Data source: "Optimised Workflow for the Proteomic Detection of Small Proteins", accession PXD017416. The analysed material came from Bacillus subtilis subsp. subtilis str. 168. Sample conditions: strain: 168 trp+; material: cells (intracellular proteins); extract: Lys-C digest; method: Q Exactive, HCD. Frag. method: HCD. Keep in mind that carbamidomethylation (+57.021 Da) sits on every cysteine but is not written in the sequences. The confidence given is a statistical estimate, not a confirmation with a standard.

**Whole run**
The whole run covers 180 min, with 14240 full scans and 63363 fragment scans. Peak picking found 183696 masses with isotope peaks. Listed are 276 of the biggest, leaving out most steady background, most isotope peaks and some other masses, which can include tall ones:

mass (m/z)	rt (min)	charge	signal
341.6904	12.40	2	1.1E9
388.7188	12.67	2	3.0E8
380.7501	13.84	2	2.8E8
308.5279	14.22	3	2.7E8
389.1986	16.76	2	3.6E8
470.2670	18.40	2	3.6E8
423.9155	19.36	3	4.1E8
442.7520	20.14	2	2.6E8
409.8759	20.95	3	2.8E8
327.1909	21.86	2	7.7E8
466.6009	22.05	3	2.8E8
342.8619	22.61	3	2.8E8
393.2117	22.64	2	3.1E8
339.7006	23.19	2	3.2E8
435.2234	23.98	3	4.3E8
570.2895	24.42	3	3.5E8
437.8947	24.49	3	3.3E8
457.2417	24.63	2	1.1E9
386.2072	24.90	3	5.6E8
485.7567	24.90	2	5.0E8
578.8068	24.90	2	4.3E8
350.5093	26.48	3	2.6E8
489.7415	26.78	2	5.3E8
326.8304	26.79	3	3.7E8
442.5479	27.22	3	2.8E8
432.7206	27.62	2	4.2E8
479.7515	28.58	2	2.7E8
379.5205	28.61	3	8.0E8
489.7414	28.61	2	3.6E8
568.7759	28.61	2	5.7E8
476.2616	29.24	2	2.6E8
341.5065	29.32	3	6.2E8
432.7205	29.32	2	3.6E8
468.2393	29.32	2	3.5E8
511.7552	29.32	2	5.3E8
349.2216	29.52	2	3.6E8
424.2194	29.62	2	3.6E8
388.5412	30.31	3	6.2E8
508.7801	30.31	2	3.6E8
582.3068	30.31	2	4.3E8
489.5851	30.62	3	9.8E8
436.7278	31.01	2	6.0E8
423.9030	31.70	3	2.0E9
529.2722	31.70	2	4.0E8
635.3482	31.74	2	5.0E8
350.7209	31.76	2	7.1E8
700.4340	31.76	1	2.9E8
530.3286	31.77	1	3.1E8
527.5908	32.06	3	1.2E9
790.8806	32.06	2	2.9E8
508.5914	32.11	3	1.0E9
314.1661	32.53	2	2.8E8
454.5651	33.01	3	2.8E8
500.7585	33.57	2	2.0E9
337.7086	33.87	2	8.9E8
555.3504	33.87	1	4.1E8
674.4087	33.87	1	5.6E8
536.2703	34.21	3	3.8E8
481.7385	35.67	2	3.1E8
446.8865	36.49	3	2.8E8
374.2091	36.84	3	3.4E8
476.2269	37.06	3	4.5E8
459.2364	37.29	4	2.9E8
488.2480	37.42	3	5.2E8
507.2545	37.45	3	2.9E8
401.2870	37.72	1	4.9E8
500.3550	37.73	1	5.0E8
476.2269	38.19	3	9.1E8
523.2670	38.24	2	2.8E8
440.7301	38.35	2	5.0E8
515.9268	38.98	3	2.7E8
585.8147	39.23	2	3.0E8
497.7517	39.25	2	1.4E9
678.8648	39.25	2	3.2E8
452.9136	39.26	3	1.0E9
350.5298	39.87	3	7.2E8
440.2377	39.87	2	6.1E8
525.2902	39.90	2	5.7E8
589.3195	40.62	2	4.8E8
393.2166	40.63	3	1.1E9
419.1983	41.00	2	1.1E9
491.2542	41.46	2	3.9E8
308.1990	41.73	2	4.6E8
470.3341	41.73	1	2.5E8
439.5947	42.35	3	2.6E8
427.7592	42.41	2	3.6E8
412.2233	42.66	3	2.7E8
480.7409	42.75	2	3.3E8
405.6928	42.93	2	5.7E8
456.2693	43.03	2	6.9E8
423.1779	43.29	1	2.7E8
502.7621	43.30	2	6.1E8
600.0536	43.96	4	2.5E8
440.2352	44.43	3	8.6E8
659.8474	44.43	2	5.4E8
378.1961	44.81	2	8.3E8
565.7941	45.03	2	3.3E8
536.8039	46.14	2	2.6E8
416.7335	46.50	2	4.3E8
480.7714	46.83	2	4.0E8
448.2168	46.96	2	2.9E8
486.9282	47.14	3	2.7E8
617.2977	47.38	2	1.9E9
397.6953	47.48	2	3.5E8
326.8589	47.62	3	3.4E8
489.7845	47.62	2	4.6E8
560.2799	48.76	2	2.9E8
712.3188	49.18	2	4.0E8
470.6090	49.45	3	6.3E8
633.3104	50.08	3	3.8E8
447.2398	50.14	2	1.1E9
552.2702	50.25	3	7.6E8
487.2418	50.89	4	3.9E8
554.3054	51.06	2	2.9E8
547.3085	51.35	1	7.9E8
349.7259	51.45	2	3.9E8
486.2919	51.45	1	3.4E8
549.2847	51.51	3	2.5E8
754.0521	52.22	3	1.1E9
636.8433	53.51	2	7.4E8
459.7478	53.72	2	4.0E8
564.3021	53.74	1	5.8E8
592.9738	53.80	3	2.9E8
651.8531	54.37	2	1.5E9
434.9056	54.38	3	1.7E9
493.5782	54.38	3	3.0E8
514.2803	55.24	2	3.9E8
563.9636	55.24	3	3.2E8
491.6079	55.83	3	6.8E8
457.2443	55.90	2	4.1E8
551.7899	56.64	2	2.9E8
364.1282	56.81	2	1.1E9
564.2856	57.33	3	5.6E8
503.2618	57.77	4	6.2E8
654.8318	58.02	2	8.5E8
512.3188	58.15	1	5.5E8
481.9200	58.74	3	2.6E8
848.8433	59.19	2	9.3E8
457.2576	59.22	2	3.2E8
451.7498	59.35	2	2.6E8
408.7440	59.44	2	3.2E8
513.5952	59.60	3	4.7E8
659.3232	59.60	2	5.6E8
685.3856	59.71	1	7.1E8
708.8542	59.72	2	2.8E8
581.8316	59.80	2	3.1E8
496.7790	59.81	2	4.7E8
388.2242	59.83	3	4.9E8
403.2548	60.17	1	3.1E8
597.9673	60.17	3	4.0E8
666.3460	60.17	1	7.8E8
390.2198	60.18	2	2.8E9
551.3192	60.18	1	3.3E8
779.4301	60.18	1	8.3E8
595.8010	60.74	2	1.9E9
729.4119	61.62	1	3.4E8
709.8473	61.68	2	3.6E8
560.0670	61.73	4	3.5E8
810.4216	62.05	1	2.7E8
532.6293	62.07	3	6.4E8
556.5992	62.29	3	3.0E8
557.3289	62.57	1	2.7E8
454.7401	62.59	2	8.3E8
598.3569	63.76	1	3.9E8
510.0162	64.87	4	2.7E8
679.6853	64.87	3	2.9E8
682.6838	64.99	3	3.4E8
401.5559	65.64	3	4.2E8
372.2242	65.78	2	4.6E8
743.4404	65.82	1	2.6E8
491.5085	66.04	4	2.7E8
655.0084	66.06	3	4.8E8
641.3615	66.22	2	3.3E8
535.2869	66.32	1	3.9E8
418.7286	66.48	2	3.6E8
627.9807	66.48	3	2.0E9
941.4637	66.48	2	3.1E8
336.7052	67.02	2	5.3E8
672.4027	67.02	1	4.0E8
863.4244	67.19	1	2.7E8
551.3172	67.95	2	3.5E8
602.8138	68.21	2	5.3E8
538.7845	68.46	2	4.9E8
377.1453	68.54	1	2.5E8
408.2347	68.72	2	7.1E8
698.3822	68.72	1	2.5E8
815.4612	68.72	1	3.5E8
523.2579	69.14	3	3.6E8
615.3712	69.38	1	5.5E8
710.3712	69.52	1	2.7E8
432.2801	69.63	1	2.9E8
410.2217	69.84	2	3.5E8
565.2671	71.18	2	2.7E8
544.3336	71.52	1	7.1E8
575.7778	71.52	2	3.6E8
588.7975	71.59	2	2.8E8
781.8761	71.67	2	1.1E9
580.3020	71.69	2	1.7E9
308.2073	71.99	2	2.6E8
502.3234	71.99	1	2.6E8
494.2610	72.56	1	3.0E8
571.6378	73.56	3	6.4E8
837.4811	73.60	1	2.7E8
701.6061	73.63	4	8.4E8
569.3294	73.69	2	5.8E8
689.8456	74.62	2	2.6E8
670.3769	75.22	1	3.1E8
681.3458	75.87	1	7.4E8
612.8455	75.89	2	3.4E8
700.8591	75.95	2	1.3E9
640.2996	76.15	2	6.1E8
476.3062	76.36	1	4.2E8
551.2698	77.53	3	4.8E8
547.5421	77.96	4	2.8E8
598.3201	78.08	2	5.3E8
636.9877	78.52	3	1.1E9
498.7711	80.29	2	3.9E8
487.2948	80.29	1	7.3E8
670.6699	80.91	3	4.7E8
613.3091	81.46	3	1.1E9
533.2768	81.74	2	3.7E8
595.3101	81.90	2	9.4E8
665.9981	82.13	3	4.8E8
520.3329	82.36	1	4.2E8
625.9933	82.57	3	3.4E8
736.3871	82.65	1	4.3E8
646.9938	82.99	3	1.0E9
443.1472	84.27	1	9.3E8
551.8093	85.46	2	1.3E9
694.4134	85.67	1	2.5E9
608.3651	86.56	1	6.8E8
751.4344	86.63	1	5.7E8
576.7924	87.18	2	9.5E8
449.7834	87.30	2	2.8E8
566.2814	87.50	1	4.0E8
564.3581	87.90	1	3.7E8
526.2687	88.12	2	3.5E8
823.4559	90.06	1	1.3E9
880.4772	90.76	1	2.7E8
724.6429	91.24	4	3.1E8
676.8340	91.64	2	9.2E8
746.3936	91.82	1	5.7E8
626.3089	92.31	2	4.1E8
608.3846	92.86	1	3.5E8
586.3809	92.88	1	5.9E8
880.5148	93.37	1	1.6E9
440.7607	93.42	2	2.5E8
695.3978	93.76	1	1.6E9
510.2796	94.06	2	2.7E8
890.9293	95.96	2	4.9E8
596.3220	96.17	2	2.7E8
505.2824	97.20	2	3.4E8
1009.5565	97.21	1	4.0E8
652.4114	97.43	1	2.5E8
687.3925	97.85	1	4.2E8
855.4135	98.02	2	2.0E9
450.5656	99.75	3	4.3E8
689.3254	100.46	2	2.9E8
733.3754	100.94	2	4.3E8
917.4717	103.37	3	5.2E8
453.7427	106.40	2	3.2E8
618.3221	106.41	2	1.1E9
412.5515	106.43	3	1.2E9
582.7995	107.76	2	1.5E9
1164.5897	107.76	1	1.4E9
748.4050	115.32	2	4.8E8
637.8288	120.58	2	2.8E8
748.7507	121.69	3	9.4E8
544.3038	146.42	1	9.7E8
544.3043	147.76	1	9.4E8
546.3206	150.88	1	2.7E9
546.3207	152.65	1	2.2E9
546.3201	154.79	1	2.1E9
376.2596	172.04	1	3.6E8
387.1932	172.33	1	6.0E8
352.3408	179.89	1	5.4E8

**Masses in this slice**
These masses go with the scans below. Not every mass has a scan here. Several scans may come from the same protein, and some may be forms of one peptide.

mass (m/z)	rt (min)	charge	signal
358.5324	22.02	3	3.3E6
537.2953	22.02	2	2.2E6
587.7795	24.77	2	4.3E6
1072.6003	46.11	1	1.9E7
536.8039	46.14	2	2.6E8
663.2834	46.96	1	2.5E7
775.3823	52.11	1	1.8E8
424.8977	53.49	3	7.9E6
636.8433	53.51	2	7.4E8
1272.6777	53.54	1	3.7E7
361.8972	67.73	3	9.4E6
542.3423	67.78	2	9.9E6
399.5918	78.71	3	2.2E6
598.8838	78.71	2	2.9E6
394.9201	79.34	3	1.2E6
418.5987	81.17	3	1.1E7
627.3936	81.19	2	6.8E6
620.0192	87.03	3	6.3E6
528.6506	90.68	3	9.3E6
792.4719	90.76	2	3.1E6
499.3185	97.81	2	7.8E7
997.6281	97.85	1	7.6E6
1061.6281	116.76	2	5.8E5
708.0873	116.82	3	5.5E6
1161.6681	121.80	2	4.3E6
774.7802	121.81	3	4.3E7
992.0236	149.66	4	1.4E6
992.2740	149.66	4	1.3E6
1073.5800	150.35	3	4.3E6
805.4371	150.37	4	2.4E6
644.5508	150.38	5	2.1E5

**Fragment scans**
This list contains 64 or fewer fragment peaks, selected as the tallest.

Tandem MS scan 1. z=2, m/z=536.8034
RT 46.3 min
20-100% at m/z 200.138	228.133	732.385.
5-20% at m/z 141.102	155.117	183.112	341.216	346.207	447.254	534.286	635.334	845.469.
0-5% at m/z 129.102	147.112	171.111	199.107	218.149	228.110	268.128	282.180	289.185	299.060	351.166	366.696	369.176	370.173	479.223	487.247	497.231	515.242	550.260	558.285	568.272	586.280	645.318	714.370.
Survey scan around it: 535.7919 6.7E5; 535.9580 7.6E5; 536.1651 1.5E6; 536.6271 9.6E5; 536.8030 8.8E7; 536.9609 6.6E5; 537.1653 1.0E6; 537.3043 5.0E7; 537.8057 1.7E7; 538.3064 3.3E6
Peak assignments: 147.112 = y(1); 218.149 = y(2); 289.185 = y(3); 346.207 = y(4); 447.254 = y(5); 534.286 = y(6); 635.334 = y(7); 732.385 = y(8); 366.696 = y(8)(2+); 845.469 = y(9); 228.133 = b(2); 341.216 = b(3); 129.102 = y(1)-H2O; 714.370 = y(8)-H2O; 200.138 = a(2); 171.111 = int(PT-CO); 199.107 = int(PT); 515.242 = int(PTSTGA)
What it could be:
  NIIPTSTGAAK | 99%
Protein: Glyceraldehyde-3-phosphate dehydrogenase 1 (gapA, P09124)

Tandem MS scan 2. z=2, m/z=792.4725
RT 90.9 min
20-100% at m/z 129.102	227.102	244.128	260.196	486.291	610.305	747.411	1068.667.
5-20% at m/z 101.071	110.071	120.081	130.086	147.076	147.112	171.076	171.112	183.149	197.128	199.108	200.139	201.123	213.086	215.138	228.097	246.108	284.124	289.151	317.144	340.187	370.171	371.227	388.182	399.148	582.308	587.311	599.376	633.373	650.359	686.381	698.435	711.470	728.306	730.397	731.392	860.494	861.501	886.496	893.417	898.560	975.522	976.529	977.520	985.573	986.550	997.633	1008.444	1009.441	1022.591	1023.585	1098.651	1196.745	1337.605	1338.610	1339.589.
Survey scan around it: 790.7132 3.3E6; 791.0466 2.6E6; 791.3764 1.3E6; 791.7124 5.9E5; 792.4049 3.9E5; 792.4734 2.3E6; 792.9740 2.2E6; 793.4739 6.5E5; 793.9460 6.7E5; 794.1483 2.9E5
Peak assignments: 147.112 = y(1); 260.196 = y(2); 486.291 = y(4); 599.376 = y(5); 698.435 = y(6); 898.560 = y(8); 997.633 = y(9); 1068.667 = y(10); 1196.745 = y(11); 246.108 = b(3); 317.144 = b(4); 388.182 = b(5); 587.311 = b(7); 686.381 = b(8); 886.496 = b(10); 985.573 = b(11); 1098.651 = b(12); 129.102 = y(1)-H2O; 130.086 = y(1)-NH3; 371.227 = y(3)-H2O; 171.076 = b(2)-H2O; 228.097 = b(3)-H2O; 370.171 = b(5)-H2O; 289.151 = a(4); 340.187 = int(LPE)
What it could be:
  STGAAKAVSLVLPELK | 99%
Protein: Glyceraldehyde-3-phosphate dehydrogenase 1 (gapA, P09124)

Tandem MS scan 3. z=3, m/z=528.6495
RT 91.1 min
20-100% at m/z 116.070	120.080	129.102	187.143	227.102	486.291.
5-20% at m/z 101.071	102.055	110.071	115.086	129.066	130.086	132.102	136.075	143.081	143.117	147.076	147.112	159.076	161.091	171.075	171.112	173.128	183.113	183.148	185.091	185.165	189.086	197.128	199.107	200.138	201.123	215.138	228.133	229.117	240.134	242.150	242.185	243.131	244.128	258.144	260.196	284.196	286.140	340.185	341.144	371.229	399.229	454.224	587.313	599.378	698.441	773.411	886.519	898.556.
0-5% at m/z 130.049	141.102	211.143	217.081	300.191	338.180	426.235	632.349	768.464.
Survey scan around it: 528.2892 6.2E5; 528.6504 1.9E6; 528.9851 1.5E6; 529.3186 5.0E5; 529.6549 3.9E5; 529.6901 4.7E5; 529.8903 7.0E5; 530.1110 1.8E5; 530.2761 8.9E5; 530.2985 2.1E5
The same neutral mass as scan 2, at another charge and at about the same time. The peaks in common include that scan's b(7), y(1), y(2), y(4), y(5), y(6) and y(8).
Peak assignments: 147.112 = y(1); 260.196 = y(2); 486.291 = y(4); 599.378 = y(5); 300.191 = y(5)(2+); 698.441 = y(6); 898.556 = y(8); 189.086 = b(2); 587.313 = b(7); 773.411 = b(9); 129.102 = y(1)-H2O; 130.086 = y(1)-NH3; 242.185 = y(2)-H2O; 371.229 = y(3)-H2O; 171.075 = b(2)-H2O; 161.091 = a(2); 240.134 = int(AVS-H2O); 258.144 = int(AVS); 340.185 = int(LPE); 102.055 = immonium E
What it could be:
  STGAAKAVSLVLPELK | 99%
Protein: Glyceraldehyde-3-phosphate dehydrogenase 1 (gapA, P09124)

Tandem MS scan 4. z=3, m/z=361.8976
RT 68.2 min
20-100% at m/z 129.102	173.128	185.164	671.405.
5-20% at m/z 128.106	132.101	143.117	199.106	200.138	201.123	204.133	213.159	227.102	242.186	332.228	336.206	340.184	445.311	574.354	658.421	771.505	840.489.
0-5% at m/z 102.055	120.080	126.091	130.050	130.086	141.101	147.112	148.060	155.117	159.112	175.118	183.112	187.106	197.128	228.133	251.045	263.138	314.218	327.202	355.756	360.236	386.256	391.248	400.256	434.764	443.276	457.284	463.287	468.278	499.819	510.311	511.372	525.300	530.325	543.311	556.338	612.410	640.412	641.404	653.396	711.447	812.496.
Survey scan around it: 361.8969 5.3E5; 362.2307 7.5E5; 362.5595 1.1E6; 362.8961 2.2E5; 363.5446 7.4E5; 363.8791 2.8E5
Peak assignments: 147.112 = y(1); 204.133 = y(2); 332.228 = y(3); 445.311 = y(4); 574.354 = y(5); 671.405 = y(6); 336.206 = y(6)(2+); 201.123 = b(2); 129.102 = y(1)-H2O; 130.086 = y(1)-NH3; 187.106 = y(2)-NH3; 314.218 = y(3)-H2O; 556.338 = y(5)-H2O; 653.396 = y(6)-H2O; 327.202 = y(6)-H2O(2+); 183.112 = b(2)-H2O; 173.128 = a(2); 185.164 = int(LV-CO); 199.106 = int(PE-CO); 213.159 = int(LV); 227.102 = int(PE); 242.186 = int(LK); 340.184 = int(LPE); 468.278 = int(PELK); 525.300 = int(PELKG); 102.055 = immonium E
What it could be:
  SLVLPELKGK | 99%
Protein: Glyceraldehyde-3-phosphate dehydrogenase 1 (gapA, P09124)

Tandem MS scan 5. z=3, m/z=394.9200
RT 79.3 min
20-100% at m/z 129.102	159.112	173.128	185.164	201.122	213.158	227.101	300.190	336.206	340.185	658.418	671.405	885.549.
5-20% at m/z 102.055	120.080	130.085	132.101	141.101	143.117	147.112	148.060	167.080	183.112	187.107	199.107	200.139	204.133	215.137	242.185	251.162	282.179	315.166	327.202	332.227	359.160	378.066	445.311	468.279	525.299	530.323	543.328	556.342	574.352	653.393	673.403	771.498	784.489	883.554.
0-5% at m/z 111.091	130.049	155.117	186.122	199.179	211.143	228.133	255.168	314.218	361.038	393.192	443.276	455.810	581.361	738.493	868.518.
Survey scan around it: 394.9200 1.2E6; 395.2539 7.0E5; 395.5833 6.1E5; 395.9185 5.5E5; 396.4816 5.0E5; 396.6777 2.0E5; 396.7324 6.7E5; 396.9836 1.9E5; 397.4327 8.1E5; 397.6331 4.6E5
Relative to scan 4, this peptide measures about 99.07 Da heavier. The peaks in common include scan 4's y(1), y(2), y(3), y(4), y(5), y(6) and y(6)(2+). Moved by the same mass: that scan's b(2) to 300.190 (b(3) here).
Peak assignments: 147.112 = y(1); 204.133 = y(2); 332.227 = y(3); 445.311 = y(4); 574.352 = y(5); 671.405 = y(6); 336.206 = y(6)(2+); 784.489 = y(7); 883.554 = y(8); 187.107 = b(2); 300.190 = b(3); 129.102 = y(1)-H2O; 130.085 = y(1)-NH3; 186.122 = y(2)-H2O; 314.218 = y(3)-H2O; 556.342 = y(5)-H2O; 653.393 = y(6)-H2O; 327.202 = y(6)-H2O(2+); 282.179 = b(3)-H2O; 159.112 = a(2); 340.185 = int(LPE); 468.279 = int(PELK); 525.299 = int(PELKG); 102.055 = immonium E
What it could be:
  VSLVLPELKGK | 99%
Protein: Glyceraldehyde-3-phosphate dehydrogenase 1 (gapA, P09124)

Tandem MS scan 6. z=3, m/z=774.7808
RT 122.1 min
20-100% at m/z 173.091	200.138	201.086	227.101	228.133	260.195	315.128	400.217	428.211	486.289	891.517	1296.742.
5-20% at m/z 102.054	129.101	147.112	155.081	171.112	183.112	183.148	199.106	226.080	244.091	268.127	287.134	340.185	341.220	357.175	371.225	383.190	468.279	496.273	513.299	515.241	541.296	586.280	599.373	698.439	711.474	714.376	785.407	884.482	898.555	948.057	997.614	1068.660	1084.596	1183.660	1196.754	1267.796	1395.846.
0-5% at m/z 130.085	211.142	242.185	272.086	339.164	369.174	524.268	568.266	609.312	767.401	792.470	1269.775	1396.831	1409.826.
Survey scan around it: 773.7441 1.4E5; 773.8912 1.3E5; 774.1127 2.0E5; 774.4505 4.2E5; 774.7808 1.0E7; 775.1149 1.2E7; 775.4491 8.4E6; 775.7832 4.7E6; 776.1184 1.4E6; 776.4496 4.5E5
Against scan 2, the neutral mass is about 738.39 Da heavier. The peaks in common include that scan's y(2), y(4), y(5), y(6), y(8), y(9), y(10) and y(11).
Peak assignments: 147.112 = y(1); 260.195 = y(2); 486.289 = y(4); 599.373 = y(5); 698.439 = y(6); 898.555 = y(8); 997.614 = y(9); 1068.660 = y(10); 1196.754 = y(11); 1267.796 = y(12); 1395.846 = y(14); 792.470 = y(16)(2+); 891.517 = y(18)(2+); 948.057 = y(19)(2+); 201.086 = b(2); 315.128 = b(3); 428.211 = b(4); 541.296 = b(5); 129.101 = y(1)-H2O; 130.085 = y(1)-NH3; 242.185 = y(2)-H2O; 371.225 = y(3)-H2O; 468.279 = y(4)-H2O; 524.268 = b(5)-NH3; 173.091 = a(2); 287.134 = a(3); 400.217 = a(4); 513.299 = a(5); 171.112 = int(AV); 183.148 = int(IP-CO); 199.106 = int(PT); 200.138 = int(AK); 211.142 = int(IP); 226.080 = int(EN-H2O); 227.101 = int(PE); 228.133 = int(NI); 244.091 = int(EN); 339.164 = int(ENI-H2O); 340.185 = int(LPE); 357.175 = int(ENI); 515.241 = int(PTSTGA); 102.054 = immonium E
What it could be:
  AENIIPTSTGAAKAVSLVLPELK | 99%
Protein: Glyceraldehyde-3-phosphate dehydrogenase 1 (gapA, P09124)

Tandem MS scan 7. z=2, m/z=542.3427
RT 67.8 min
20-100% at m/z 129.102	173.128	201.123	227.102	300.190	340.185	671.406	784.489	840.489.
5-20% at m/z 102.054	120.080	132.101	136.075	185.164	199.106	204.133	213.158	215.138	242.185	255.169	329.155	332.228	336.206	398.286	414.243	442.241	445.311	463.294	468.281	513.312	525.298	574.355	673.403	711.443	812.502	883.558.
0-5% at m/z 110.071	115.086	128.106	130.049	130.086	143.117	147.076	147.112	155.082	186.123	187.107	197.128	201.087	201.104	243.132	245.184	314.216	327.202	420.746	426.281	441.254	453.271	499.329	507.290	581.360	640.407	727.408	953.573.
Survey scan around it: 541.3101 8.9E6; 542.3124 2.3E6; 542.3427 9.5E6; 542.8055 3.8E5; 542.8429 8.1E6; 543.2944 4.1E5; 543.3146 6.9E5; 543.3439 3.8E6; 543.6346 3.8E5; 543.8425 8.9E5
The same neutral mass as scan 4, in a different charge state and at about the same time. Shared peaks include that scan's b(2), y(1), y(2), y(3), y(4), y(5), y(6) and y(6)(2+).
Peak assignments: 147.112 = y(1); 204.133 = y(2); 332.228 = y(3); 445.311 = y(4); 574.355 = y(5); 671.406 = y(6); 336.206 = y(6)(2+); 784.489 = y(7); 883.558 = y(8); 201.123 = b(2); 300.190 = b(3); 129.102 = y(1)-H2O; 130.086 = y(1)-NH3; 186.123 = y(2)-H2O; 187.107 = y(2)-NH3; 314.216 = y(3)-H2O; 327.202 = y(6)-H2O(2+); 173.128 = a(2); 185.164 = int(LV-CO); 199.106 = int(PE-CO); 213.158 = int(LV); 215.138 = int(EL-CO); 227.102 = int(PE); 242.185 = int(LK); 243.132 = int(EL); 340.185 = int(LPE); 453.271 = int(LPEL); 468.281 = int(PELK); 525.298 = int(PELKG); 102.054 = immonium E
What it could be:
  SLVLPELKGK | 99%
Protein: Glyceraldehyde-3-phosphate dehydrogenase 1 (gapA, P09124)

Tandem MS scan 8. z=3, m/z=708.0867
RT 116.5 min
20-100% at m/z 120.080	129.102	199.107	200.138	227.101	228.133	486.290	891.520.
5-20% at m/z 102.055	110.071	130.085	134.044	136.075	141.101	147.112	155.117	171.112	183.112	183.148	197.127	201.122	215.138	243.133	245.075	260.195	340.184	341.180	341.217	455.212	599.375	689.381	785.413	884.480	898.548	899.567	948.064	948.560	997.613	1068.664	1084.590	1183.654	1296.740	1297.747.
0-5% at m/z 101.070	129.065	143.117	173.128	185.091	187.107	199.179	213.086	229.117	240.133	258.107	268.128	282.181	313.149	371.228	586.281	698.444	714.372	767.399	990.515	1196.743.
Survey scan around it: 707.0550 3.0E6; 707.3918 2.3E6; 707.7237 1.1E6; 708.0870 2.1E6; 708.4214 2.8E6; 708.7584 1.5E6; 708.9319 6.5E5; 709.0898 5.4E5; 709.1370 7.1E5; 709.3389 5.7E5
Against scan 6, this peptide measures about 200.08 Da lighter. The peaks in common include scan 6's y(5), y(6), y(8), y(9), y(10), y(11), y(18)(2+) and y(19)(2+). Shifted by that mass: that scan's b(4) to 228.133 (b(2) here), b(5) to 341.217 (b(3) here).
Peak assignments: 147.112 = y(1); 260.195 = y(2); 486.290 = y(4); 599.375 = y(5); 698.444 = y(6); 898.548 = y(8); 997.613 = y(9); 1068.664 = y(10); 1196.743 = y(11); 891.520 = y(18)(2+); 948.064 = y(19)(2+); 228.133 = b(2); 341.217 = b(3); 129.102 = y(1)-H2O; 130.085 = y(1)-NH3; 371.228 = y(3)-H2O; 767.399 = b(8)-NH3; 200.138 = a(2); 101.070 = int(GA-CO); 129.065 = int(GA); 143.117 = int(AV-CO); 171.112 = int(AV); 173.128 = int(SL-CO); 183.112 = int(SL-H2O); 187.107 = int(VS); 199.107 = int(PT); 201.122 = int(SL); 215.138 = int(EL-CO); 227.101 = int(PE); 243.133 = int(EL); 340.184 = int(LPE); 102.055 = immonium E; 948.560 = y(19)(2+)+i
What it could be:
  NIIPTSTGAAKAVSLVLPELK | 99%
Protein: Glyceraldehyde-3-phosphate dehydrogenase 1 (gapA, P09124)

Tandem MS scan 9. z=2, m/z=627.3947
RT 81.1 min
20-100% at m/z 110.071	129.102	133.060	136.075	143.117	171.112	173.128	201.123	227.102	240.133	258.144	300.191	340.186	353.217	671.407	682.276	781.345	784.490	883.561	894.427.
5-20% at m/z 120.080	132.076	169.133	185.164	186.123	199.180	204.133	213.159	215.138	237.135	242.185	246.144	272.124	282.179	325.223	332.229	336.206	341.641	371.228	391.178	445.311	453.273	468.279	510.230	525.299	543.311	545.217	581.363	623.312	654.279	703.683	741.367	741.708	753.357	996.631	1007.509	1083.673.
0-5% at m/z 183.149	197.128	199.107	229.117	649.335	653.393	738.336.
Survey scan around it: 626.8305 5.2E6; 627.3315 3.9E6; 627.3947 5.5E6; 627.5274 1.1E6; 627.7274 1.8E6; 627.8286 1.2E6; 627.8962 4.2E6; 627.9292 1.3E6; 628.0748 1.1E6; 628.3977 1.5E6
Compared with scan 5, this peptide measures about 71.04 Da heavier. The peaks in common include scan 5's y(2), y(3), y(4), y(6), y(6)(2+), y(7) and y(8). Moved by the same mass: scan 5's b(2) to 258.144 (b(3) here), b(3) to 371.228 (b(4) here).
Peak assignments: 204.133 = y(2); 332.229 = y(3); 445.311 = y(4); 671.407 = y(6); 336.206 = y(6)(2+); 784.490 = y(7); 883.561 = y(8); 1083.673 = y(10); 171.112 = b(2); 258.144 = b(3); 371.228 = b(4); 129.102 = y(1)-H2O; 186.123 = y(2)-H2O; 653.393 = y(6)-H2O; 240.133 = b(3)-H2O; 353.217 = b(4)-H2O; 143.117 = a(2); 282.179 = int(VSL-H2O); 300.191 = int(VSL); 340.186 = int(LPE); 468.279 = int(PELK); 525.299 = int(PELKG)
What it could be:
  AVSLVLPELKGK | 99%
Protein: Glyceraldehyde-3-phosphate dehydrogenase 1 (gapA, P09124)

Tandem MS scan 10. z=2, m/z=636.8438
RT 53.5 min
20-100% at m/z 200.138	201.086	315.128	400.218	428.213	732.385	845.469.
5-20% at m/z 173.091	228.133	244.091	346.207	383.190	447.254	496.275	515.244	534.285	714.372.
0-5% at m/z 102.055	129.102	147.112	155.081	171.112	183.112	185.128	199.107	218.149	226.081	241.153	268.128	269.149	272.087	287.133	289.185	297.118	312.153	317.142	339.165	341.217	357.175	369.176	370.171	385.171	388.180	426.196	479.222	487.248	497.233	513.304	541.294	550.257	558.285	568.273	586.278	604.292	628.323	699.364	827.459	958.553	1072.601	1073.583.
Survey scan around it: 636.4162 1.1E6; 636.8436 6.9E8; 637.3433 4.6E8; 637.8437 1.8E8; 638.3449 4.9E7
Compared with scan 1, the neutral mass is about 200.08 Da heavier. Shared peaks include that scan's y(1), y(2), y(3), y(4), y(5), y(6), y(8) and y(9). Shifted by that mass: that scan's b(2) to 428.213 (b(4) here), b(3) to 541.294 (b(5) here).
Peak assignments: 147.112 = y(1); 218.149 = y(2); 289.185 = y(3); 346.207 = y(4); 447.254 = y(5); 534.285 = y(6); 732.385 = y(8); 845.469 = y(9); 958.553 = y(10); 1072.601 = y(11); 201.086 = b(2); 315.128 = b(3); 428.213 = b(4); 541.294 = b(5); 129.102 = y(1)-H2O; 200.138 = y(2)-H2O; 714.372 = y(8)-H2O; 827.459 = y(9)-H2O; 297.118 = b(3)-H2O; 173.091 = a(2); 287.133 = a(3); 400.218 = a(4); 513.304 = a(5); 628.323 = parent-NH3(2+); 171.112 = int(PT-CO); 199.107 = int(PT); 226.081 = int(EN-H2O); 228.133 = int(NI); 244.091 = int(EN); 317.142 = int(STGA); 339.165 = int(ENI-H2O); 341.217 = int(NII); 357.175 = int(ENI); 515.244 = int(PTSTGA); 102.055 = immonium E
What it could be:
  AENIIPTSTGAAK | 99%
Protein: Glyceraldehyde-3-phosphate dehydrogenase 1 (gapA, P09124)

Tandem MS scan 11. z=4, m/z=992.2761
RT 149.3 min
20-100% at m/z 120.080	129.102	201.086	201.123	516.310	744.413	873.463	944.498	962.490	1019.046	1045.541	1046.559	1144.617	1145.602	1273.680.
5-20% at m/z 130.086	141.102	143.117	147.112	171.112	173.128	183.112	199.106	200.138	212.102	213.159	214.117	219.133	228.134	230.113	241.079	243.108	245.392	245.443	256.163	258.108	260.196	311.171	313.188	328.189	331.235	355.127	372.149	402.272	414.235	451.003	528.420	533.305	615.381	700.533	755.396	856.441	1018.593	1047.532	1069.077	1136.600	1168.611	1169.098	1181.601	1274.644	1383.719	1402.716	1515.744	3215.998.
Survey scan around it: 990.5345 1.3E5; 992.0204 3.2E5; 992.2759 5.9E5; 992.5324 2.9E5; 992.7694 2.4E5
Peak assignments: 147.112 = y(1); 260.196 = y(2); 331.235 = y(3); 402.272 = y(4); 516.310 = y(5); 615.381 = y(6); 744.413 = y(7); 873.463 = y(8); 944.498 = y(9); 1045.541 = y(10); 1144.617 = y(11); 1273.680 = y(12); 1515.744 = y(14); 414.235 = b(4); 755.396 = b(15)(2+); 962.490 = b(19)(2+); 1019.046 = b(20)(2+); 1168.611 = b(23)(2+); 129.102 = y(1)-H2O; 130.086 = y(1)-NH3; 856.441 = y(8)-NH3; 1383.719 = y(13)-H2O; 141.102 = b(3)-H2O(2+); 199.106 = b(4)-NH3(2+); 1181.601 = b(12)-H2O; 143.117 = int(VA-CO); 171.112 = int(VA); 173.128 = int(SL-CO); 183.112 = int(SL-H2O); 200.138 = int(LN-CO); 201.086 = int(AE); 201.123 = int(SL); 212.102 = int(PN); 213.159 = int(LV); 214.117 = int(NV); 228.134 = int(LN); 230.113 = int(QE-CO); 243.108 = int(NQ); 256.163 = int(AAL); 258.108 = int(QE); 311.171 = int(PNV); 372.149 = int(NQE)
What it could be:
  GKLN[Deamidated]GGAM[Oxidation]RVPTPNVSLVDLVAELNQEVTAEEVNAALK isolated at M+2 | 90%
Protein: Glyceraldehyde-3-phosphate dehydrogenase 1 (gapA, P09124)

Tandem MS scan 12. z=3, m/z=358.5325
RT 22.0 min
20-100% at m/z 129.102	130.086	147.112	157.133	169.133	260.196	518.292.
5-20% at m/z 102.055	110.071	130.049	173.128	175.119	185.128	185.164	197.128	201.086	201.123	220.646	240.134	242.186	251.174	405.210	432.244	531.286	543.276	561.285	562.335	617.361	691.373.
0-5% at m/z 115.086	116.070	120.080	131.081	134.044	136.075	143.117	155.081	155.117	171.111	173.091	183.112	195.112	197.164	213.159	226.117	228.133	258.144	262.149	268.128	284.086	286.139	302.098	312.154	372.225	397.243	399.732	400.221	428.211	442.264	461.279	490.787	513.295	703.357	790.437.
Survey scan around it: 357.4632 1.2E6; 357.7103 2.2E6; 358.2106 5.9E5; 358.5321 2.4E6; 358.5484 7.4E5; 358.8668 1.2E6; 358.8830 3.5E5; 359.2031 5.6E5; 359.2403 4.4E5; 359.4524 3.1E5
Peak assignments: 147.112 = y(1); 260.196 = y(2); 432.244 = y(4); 561.285 = y(5); 703.357 = y(7); 242.186 = b(2); 442.264 = b(4); 129.102 = y(1)-H2O; 130.086 = y(1)-NH3; 543.276 = y(5)-H2O; 284.086 = int(EGD-H2O); 286.139 = int(GDL); 302.098 = int(EGD); 102.055 = immonium E
What it could be:
  LKEAAEGDLK | 99%
Protein: Glyceraldehyde-3-phosphate dehydrogenase 1 (gapA, P09124)

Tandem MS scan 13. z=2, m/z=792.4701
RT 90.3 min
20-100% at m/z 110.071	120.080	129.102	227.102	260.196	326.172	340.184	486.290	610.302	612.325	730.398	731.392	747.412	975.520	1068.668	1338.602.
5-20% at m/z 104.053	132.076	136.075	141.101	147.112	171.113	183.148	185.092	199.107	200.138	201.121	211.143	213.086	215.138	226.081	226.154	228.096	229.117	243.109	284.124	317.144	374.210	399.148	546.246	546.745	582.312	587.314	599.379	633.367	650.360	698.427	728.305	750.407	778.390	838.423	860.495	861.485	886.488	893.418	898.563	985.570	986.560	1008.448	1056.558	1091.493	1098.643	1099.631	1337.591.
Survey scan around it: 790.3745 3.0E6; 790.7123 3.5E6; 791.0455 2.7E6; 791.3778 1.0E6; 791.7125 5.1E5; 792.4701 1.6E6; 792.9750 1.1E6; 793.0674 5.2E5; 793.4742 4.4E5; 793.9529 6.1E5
Same neutral mass as scan 3, in a different charge state. Shared peaks include that scan's b(7), y(1), y(2), y(4), y(5) and y(8).
Peak assignments: 147.112 = y(1); 260.196 = y(2); 486.290 = y(4); 599.379 = y(5); 898.563 = y(8); 1068.668 = y(10); 698.427 = y(14)(2+); 317.144 = b(4); 587.314 = b(7); 886.488 = b(10); 985.570 = b(11); 1098.643 = b(12); 129.102 = y(1)-H2O; 228.096 = b(3)-H2O; 340.184 = int(LPE)
What it could be:
  STGAAKAVSLVLPELK | 99%
Protein: Glyceraldehyde-3-phosphate dehydrogenase 1 (gapA, P09124)

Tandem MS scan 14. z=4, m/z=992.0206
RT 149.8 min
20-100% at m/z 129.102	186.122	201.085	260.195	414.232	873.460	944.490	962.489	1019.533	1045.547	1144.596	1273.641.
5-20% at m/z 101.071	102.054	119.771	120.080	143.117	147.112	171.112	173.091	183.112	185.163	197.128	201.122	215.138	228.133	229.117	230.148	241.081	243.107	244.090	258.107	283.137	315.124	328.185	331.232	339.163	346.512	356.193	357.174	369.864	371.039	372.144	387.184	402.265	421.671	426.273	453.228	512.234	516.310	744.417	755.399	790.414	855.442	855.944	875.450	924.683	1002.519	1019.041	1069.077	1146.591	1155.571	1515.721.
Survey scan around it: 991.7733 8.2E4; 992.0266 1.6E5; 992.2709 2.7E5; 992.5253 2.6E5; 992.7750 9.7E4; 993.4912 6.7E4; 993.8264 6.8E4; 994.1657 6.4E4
Peak assignments: 147.112 = y(1); 260.195 = y(2); 331.232 = y(3); 402.265 = y(4); 516.310 = y(5); 744.417 = y(7); 873.460 = y(8); 944.490 = y(9); 1045.547 = y(10); 1144.596 = y(11); 1273.641 = y(12); 186.122 = b(2); 414.232 = b(4); 755.399 = b(15)(2+); 855.442 = b(17)(2+); 962.489 = b(19)(2+); 1019.041 = b(20)(2+); 129.102 = y(1)-H2O; 328.185 = int(LVD); 339.163 = int(ELN-H2O); 357.174 = int(ELN); 101.071 = immonium Q; 102.054 = immonium E; 855.944 = b(17)(2+)+i
What it could be:
  GKLN[Deamidated]GGAM[Oxidation]RVPTPNVSLVDLVAELNQEVTAEEVNAALK isolated at M+1 | 35%
  GKLN[Deamidated]GGAM[Oxidation]RVPTPNVSLVDLVAELN[Deamidated]QEVTAEEVNAALK | 25%
  GKLN[Deamidated]GGAM[Oxidation]RVPTPNVSLVDLVAELNQ[Deamidated]EVTAEEVNAALK | 10%
  GKLN[Deamidated]GGAM[Oxidation]RVPTPN[Deamidated]VSLVDLVAELNQEVTAEEVNAALK | 10%
Protein: Glyceraldehyde-3-phosphate dehydrogenase 1 (gapA, P09124)

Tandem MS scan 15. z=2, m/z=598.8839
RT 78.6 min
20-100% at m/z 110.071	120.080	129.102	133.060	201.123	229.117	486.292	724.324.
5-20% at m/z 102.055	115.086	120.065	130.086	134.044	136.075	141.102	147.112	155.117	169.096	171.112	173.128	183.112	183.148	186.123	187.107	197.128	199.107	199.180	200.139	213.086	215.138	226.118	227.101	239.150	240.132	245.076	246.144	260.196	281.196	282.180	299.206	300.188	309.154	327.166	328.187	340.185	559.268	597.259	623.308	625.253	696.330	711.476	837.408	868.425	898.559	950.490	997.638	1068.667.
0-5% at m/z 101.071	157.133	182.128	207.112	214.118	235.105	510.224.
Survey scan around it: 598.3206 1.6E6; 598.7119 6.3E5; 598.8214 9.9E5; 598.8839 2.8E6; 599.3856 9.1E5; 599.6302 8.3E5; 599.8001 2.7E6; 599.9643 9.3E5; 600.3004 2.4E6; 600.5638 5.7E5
Against scan 13, the neutral mass is about 387.17 Da lighter. The peaks in common include scan 13's y(1), y(2), y(4), y(8) and y(10). Shifted by that mass: that scan's b(7) to 200.139 (b(2) here), b(12) to 711.476 (b(7) here).
Peak assignments: 147.112 = y(1); 260.196 = y(2); 486.292 = y(4); 300.188 = y(5)(2+); 898.559 = y(8); 997.638 = y(9); 1068.667 = y(10); 200.139 = b(2); 299.206 = b(3); 711.476 = b(7); 129.102 = y(1)-H2O; 130.086 = y(1)-NH3; 182.128 = b(2)-H2O; 183.112 = b(2)-NH3; 281.196 = b(3)-H2O; 282.180 = b(3)-NH3; 102.055 = immonium E
What it could be:
  KAVSLVLPELK | 99%
Protein: Glyceraldehyde-3-phosphate dehydrogenase 1 (gapA, P09124)

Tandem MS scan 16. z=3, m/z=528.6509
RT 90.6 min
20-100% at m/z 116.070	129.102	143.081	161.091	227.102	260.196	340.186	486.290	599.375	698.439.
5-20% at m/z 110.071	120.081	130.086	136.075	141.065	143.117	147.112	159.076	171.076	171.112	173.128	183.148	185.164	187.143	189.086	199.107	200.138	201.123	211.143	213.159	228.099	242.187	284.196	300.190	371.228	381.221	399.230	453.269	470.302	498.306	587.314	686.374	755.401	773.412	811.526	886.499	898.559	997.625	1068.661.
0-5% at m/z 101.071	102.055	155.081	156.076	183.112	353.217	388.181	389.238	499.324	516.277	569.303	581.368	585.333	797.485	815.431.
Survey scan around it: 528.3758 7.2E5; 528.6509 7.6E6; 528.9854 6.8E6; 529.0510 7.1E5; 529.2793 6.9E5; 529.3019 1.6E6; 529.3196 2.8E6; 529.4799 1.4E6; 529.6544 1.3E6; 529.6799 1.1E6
The same neutral mass as scan 2, at another charge and at about the same time. Shared peaks include that scan's y(1), y(2), y(4), y(5), y(6), y(8), y(9) and y(10).
Peak assignments: 147.112 = y(1); 260.196 = y(2); 389.238 = y(3); 486.290 = y(4); 599.375 = y(5); 300.190 = y(5)(2+); 698.439 = y(6); 811.526 = y(7); 898.559 = y(8); 997.625 = y(9); 1068.661 = y(10); 189.086 = b(2); 388.181 = b(5); 516.277 = b(6); 587.314 = b(7); 686.374 = b(8); 773.412 = b(9); 886.499 = b(10); 129.102 = y(1)-H2O; 130.086 = y(1)-NH3; 242.187 = y(2)-H2O; 371.228 = y(3)-H2O; 581.368 = y(5)-H2O; 171.076 = b(2)-H2O; 228.099 = b(3)-H2O; 569.303 = b(7)-H2O; 755.401 = b(9)-H2O; 161.091 = a(2); 141.065 = int(TG-H2O); 143.081 = int(AA); 143.117 = int(AV-CO); 159.076 = int(TG); 171.112 = int(AV); 173.128 = int(SL-CO); 183.112 = int(SL-H2O); 183.148 = int(LP-CO); 185.164 = int(LV-CO); 199.107 = int(PE-CO); 200.138 = int(AK); 201.123 = int(SL); 211.143 = int(LP); 213.159 = int(LV); 227.102 = int(PE); 340.186 = int(LPE); 453.269 = int(LPEL); 102.055 = immonium E
What it could be:
  STGAAKAVSLVLPELK | 99%
Protein: Glyceraldehyde-3-phosphate dehydrogenase 1 (gapA, P09124)

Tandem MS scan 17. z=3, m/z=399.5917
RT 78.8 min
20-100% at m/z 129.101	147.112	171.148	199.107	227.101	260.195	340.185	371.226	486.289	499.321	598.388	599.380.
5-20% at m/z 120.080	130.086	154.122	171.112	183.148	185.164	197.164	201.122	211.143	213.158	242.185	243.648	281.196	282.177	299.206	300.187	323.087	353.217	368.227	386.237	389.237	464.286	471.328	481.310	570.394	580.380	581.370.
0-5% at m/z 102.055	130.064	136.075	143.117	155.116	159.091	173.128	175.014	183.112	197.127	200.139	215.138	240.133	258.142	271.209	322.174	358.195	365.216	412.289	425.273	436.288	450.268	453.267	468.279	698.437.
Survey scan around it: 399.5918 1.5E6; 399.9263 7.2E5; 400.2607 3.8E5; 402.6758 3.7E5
The same neutral mass as scan 15, at another charge and at about the same time. The peaks in common include that scan's b(2), b(3), y(1), y(2), y(4) and y(5)(2+).
Peak assignments: 147.112 = y(1); 260.195 = y(2); 389.237 = y(3); 486.289 = y(4); 243.648 = y(4)(2+); 300.187 = y(5)(2+); 698.437 = y(6); 200.139 = b(2); 299.206 = b(3); 386.237 = b(4); 499.321 = b(5); 598.388 = b(6); 129.101 = y(1)-H2O; 130.086 = y(1)-NH3; 242.185 = y(2)-H2O; 371.226 = y(3)-H2O; 468.279 = y(4)-H2O; 183.112 = b(2)-NH3; 281.196 = b(3)-H2O; 282.177 = b(3)-NH3; 368.227 = b(4)-H2O; 481.310 = b(5)-H2O; 580.380 = b(6)-H2O; 271.209 = a(3); 471.328 = a(5); 570.394 = a(6); 143.117 = int(AV-CO); 171.112 = int(AV); 173.128 = int(SL-CO); 183.148 = int(LP-CO); 185.164 = int(LV-CO); 199.107 = int(PE-CO); 201.122 = int(SL); 211.143 = int(LP); 213.158 = int(LV); 227.101 = int(PE); 240.133 = int(AVS-H2O); 258.142 = int(AVS); 322.174 = int(LPE-H2O); 340.185 = int(LPE); 453.267 = int(LPEL); 102.055 = immonium E
What it could be:
  KAVSLVLPELK | 99%
Protein: Glyceraldehyde-3-phosphate dehydrogenase 1 (gapA, P09124)

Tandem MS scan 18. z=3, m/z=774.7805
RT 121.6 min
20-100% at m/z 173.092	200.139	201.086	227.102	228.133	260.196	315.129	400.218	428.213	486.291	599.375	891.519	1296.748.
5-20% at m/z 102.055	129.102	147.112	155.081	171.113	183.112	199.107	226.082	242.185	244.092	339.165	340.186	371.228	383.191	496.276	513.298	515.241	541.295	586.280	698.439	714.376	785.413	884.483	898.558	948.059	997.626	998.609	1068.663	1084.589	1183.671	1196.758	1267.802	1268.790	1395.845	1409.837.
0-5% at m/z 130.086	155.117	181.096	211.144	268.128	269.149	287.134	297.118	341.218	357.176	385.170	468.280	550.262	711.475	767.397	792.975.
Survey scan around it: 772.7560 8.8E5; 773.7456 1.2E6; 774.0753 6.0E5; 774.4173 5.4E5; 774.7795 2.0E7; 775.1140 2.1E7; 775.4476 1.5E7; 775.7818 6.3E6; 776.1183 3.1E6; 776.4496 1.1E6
The same precursor as scan 6. The peaks in common include that scan's y(8), y(9), y(10), y(11), y(12), y(14), y(18)(2+) and y(19)(2+).
Peak assignments: 147.112 = y(1); 260.196 = y(2); 486.291 = y(4); 599.375 = y(5); 698.439 = y(6); 898.558 = y(8); 997.626 = y(9); 1068.663 = y(10); 1196.758 = y(11); 1267.802 = y(12); 1395.845 = y(14); 891.519 = y(18)(2+); 948.059 = y(19)(2+); 201.086 = b(2); 315.129 = b(3); 428.213 = b(4); 541.295 = b(5); 129.102 = y(1)-H2O; 130.086 = y(1)-NH3; 242.185 = y(2)-H2O; 371.228 = y(3)-H2O; 468.280 = y(4)-H2O; 297.118 = b(3)-H2O; 173.092 = a(2); 287.134 = a(3); 400.218 = a(4); 513.298 = a(5); 171.113 = int(AV); 181.096 = int(PT-H2O); 199.107 = int(PT); 200.139 = int(AK); 211.144 = int(IP); 226.082 = int(EN-H2O); 227.102 = int(PE); 228.133 = int(NI); 244.092 = int(EN); 339.165 = int(ENI-H2O); 340.186 = int(LPE); 341.218 = int(NII); 357.176 = int(ENI); 515.241 = int(PTSTGA); 102.055 = immonium E
What it could be:
  AENIIPTSTGAAKAVSLVLPELK | 99%
Protein: Glyceraldehyde-3-phosphate dehydrogenase 1 (gapA, P09124)

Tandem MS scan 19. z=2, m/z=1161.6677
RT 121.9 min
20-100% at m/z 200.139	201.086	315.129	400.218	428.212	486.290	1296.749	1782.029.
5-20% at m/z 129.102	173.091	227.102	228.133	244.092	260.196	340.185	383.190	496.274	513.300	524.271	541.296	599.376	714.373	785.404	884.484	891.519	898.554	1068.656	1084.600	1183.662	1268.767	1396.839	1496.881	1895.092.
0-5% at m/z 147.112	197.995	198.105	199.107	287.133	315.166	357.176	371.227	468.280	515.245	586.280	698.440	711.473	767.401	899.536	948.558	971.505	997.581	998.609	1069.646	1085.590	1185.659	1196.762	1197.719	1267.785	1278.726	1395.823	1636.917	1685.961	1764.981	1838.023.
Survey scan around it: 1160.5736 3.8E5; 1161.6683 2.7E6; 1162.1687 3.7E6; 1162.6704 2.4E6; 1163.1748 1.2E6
The same neutral mass as scan 6, in a different charge state and at about the same time. Shared peaks include scan 6's y(4), y(5), y(6), y(8), y(10), y(11), y(12) and y(18)(2+).
Peak assignments: 147.112 = y(1); 260.196 = y(2); 486.290 = y(4); 599.376 = y(5); 698.440 = y(6); 898.554 = y(8); 1068.656 = y(10); 1196.762 = y(11); 1267.785 = y(12); 1782.029 = y(18); 891.519 = y(18)(2+); 201.086 = b(2); 315.129 = b(3); 428.212 = b(4); 541.296 = b(5); 129.102 = y(1)-H2O; 371.227 = y(3)-H2O; 468.280 = y(4)-H2O; 524.271 = b(5)-NH3; 173.091 = a(2); 287.133 = a(3); 400.218 = a(4); 513.300 = a(5); 199.107 = int(PT); 200.139 = int(AK); 227.102 = int(PE); 228.133 = int(NI); 244.092 = int(EN); 340.185 = int(LPE); 357.176 = int(ENI); 515.245 = int(PTSTGA)
What it could be:
  AENIIPTSTGAAKAVSLVLPELK | 99%
Protein: Glyceraldehyde-3-phosphate dehydrogenase 1 (gapA, P09124)

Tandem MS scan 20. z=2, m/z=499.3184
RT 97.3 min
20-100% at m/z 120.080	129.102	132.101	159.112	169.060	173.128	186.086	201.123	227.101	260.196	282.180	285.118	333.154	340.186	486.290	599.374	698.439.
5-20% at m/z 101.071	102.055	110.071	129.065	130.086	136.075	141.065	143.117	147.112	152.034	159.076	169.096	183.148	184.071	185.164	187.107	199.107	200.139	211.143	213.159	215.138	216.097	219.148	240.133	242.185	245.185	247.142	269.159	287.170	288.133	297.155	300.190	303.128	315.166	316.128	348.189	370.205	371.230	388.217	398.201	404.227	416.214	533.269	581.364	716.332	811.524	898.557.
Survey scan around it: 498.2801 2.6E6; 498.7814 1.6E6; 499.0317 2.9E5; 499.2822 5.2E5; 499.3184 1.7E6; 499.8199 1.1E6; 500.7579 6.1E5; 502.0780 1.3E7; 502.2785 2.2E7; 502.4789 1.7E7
Relative to scan 5, the neutral mass is about 185.12 Da lighter. Recurring here: that scan's b(2), b(3) and y(1). Moved by the same mass: scan 5's y(4) to 260.196 (y(2) here), y(6) to 486.290 (y(4) here), y(7) to 599.374 (y(5) here), y(8) to 698.439 (y(6) here).
Peak assignments: 147.112 = y(1); 260.196 = y(2); 486.290 = y(4); 599.374 = y(5); 698.439 = y(6); 811.524 = y(7); 898.557 = y(8); 187.107 = b(2); 300.190 = b(3); 129.102 = y(1)-H2O; 130.086 = y(1)-NH3; 242.185 = y(2)-H2O; 371.230 = y(3)-H2O; 581.364 = y(5)-H2O; 169.096 = b(2)-H2O; 282.180 = b(3)-H2O; 159.112 = a(2); 340.186 = int(LPE); 102.055 = immonium E
What it could be:
  VSLVLPELK | 99%
Protein: Glyceraldehyde-3-phosphate dehydrogenase 1 (gapA, P09124)

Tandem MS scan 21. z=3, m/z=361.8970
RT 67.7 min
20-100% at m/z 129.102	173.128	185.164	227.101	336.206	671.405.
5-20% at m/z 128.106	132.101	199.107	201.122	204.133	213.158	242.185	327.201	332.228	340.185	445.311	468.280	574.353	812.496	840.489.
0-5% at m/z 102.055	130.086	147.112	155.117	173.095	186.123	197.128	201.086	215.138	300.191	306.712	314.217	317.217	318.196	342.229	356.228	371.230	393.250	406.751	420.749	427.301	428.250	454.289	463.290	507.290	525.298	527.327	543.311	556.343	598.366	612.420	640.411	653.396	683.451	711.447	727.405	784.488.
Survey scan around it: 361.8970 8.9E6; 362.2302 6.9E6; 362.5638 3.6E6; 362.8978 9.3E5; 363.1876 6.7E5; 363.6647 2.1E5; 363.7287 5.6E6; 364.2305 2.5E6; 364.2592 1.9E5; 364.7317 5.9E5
Same neutral mass as scan 7, in a different charge state and at about the same time. Shared peaks include that scan's y(1), y(2), y(3), y(4), y(5), y(6), y(6)(2+) and y(7).
Peak assignments: 147.112 = y(1); 204.133 = y(2); 332.228 = y(3); 445.311 = y(4); 574.353 = y(5); 671.405 = y(6); 336.206 = y(6)(2+); 784.488 = y(7); 201.122 = b(2); 300.191 = b(3); 129.102 = y(1)-H2O; 130.086 = y(1)-NH3; 186.123 = y(2)-H2O; 314.217 = y(3)-H2O; 427.301 = y(4)-H2O; 556.343 = y(5)-H2O; 653.396 = y(6)-H2O; 327.201 = y(6)-H2O(2+); 173.128 = a(2); 185.164 = int(LV-CO); 199.107 = int(PE-CO); 213.158 = int(LV); 227.101 = int(PE); 242.185 = int(LK); 340.185 = int(LPE); 371.230 = int(ELK); 428.250 = int(ELKG); 468.280 = int(PELK); 525.298 = int(PELKG); 102.055 = immonium E
What it could be:
  SLVLPELKGK | 99%
Protein: Glyceraldehyde-3-phosphate dehydrogenase 1 (gapA, P09124)

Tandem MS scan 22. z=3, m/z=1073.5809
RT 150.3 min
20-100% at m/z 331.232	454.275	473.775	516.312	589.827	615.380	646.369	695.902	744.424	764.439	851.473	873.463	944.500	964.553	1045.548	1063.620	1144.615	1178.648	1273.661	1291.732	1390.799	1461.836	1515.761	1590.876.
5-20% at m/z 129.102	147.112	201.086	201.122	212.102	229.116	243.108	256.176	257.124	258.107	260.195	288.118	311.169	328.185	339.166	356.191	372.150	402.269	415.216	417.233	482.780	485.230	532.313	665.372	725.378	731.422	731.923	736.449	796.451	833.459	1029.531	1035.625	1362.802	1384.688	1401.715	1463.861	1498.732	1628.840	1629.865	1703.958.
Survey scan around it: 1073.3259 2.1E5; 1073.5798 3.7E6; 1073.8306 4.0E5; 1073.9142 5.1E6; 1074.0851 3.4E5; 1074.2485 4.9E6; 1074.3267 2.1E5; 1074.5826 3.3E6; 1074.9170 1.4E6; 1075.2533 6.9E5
Peak assignments: 147.112 = y(1); 260.195 = y(2); 331.232 = y(3); 402.269 = y(4); 516.312 = y(5); 615.380 = y(6); 744.424 = y(7); 873.463 = y(8); 944.500 = y(9); 1045.548 = y(10); 1144.615 = y(11); 1273.661 = y(12); 1401.715 = y(13); 1515.761 = y(14); 1628.840 = y(15); 256.176 = b(2); 454.275 = b(4); 665.372 = b(6); 764.439 = b(7); 851.473 = b(8); 964.553 = b(9); 482.780 = b(9)(2+); 1063.620 = b(10); 532.313 = b(10)(2+); 1178.648 = b(11); 589.827 = b(11)(2+); 1291.732 = b(12); 646.369 = b(12)(2+); 1390.799 = b(13); 695.902 = b(13)(2+); 1461.836 = b(14); 731.422 = b(14)(2+); 1590.876 = b(15); 1703.958 = b(16); 129.102 = y(1)-H2O; 1384.688 = y(13)-NH3; 1498.732 = y(14)-NH3; 833.459 = b(8)-H2O; 417.233 = b(8)-H2O(2+); 473.775 = b(9)-H2O(2+); 1035.625 = a(10); 1362.802 = a(13); 201.086 = int(AE); 201.122 = int(SL); 212.102 = int(PN); 229.116 = int(DL); 243.108 = int(NQ); 257.124 = int(NAA); 258.107 = int(QE); 311.169 = int(PNV); 328.185 = int(LVD); 356.191 = int(LNQ); 372.150 = int(NQE); 415.216 = int(SLVD); 485.230 = int(ELNQ); 731.923 = b(14)(2+)+i
What it could be:
  RVPTPNVSLVDLVAELNQEVTAEEVNAALK | 99%
Protein: Glyceraldehyde-3-phosphate dehydrogenase 1 (gapA, P09124)

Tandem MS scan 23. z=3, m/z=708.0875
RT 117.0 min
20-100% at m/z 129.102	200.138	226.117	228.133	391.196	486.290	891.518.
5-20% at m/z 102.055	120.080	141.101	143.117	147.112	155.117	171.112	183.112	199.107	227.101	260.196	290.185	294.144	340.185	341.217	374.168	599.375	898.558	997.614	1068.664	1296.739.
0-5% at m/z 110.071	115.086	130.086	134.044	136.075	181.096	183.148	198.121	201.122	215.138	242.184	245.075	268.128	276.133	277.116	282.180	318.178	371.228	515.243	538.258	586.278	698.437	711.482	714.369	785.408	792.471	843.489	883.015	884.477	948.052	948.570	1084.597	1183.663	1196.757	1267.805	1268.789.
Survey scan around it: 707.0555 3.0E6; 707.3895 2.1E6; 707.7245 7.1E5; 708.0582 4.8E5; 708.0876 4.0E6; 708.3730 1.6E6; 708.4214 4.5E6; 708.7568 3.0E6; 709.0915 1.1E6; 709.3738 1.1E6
The same precursor as scan 8. The peaks in common include that scan's y(4), y(5), y(6), y(8), y(10), y(11), y(18)(2+) and y(19)(2+).
Peak assignments: 147.112 = y(1); 260.196 = y(2); 486.290 = y(4); 599.375 = y(5); 698.437 = y(6); 898.558 = y(8); 1068.664 = y(10); 1196.757 = y(11); 1267.805 = y(12); 792.471 = y(16)(2+); 891.518 = y(18)(2+); 948.052 = y(19)(2+); 228.133 = b(2); 341.217 = b(3); 129.102 = y(1)-H2O; 130.086 = y(1)-NH3; 242.184 = y(2)-H2O; 371.228 = y(3)-H2O; 200.138 = a(2); 143.117 = int(AV-CO); 171.112 = int(AV); 181.096 = int(PT-H2O); 183.112 = int(SL-H2O); 199.107 = int(PT); 201.122 = int(SL); 227.101 = int(PE); 340.185 = int(LPE); 515.243 = int(PTSTGA); 102.055 = immonium E
What it could be:
  NIIPTSTGAAKAVSLVLPELK | 99%
Protein: Glyceraldehyde-3-phosphate dehydrogenase 1 (gapA, P09124)

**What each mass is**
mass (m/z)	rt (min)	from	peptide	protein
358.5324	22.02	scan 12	LKEAAEGDLK	gapA
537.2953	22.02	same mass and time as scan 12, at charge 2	LKEAAEGDLK	gapA
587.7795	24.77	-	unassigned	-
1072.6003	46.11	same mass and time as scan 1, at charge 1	NIIPTSTGAAK	gapA
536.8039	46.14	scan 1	NIIPTSTGAAK	gapA
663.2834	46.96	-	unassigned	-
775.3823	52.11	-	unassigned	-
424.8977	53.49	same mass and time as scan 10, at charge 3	AENIIPTSTGAAK	gapA
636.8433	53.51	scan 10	AENIIPTSTGAAK	gapA
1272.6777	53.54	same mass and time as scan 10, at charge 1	AENIIPTSTGAAK	gapA
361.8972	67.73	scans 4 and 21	SLVLPELKGK	gapA
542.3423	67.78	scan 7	SLVLPELKGK	gapA
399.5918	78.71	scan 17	KAVSLVLPELK	gapA
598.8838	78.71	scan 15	KAVSLVLPELK	gapA
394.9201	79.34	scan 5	VSLVLPELKGK	gapA
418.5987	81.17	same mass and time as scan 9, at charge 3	AVSLVLPELKGK	gapA
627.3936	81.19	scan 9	AVSLVLPELKGK	gapA
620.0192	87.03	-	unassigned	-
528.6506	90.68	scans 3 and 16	STGAAKAVSLVLPELK	gapA
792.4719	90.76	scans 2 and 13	STGAAKAVSLVLPELK	gapA
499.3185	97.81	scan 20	VSLVLPELK	gapA
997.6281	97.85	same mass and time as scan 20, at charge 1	VSLVLPELK	gapA
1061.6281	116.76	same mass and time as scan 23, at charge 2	NIIPTSTGAAKAVSLVLPELK	gapA
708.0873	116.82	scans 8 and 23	NIIPTSTGAAKAVSLVLPELK	gapA
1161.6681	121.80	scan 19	AENIIPTSTGAAKAVSLVLPELK	gapA
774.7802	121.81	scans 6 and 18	AENIIPTSTGAAKAVSLVLPELK	gapA
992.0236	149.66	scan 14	GKLN[Deamidated]GGAM[Oxidation]RVPTPNVSLVDLVAELNQEVTAEEVNAALK isolated at M+1 (modification uncertain)	gapA
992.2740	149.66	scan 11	GKLN[Deamidated]GGAM[Oxidation]RVPTPNVSLVDLVAELNQEVTAEEVNAALK isolated at M+2	gapA
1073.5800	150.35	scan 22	RVPTPNVSLVDLVAELNQEVTAEEVNAALK	gapA
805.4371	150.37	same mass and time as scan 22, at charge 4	RVPTPNVSLVDLVAELNQEVTAEEVNAALK	gapA
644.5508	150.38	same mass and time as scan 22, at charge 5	RVPTPNVSLVDLVAELNQEVTAEEVNAALK	gapA

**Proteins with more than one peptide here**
- Scans 1, 2, 3, 4, 5, 6, 7, 8, 9, 10, 11, 12, 13, 14, 15, 16, 17, 18, 19, 20, 21, 22 and 23: 13 peptides of Glyceraldehyde-3-phosphate dehydrogenase 1 (gapA, P09124). These scans cover residues 202-270 of its 335 residues.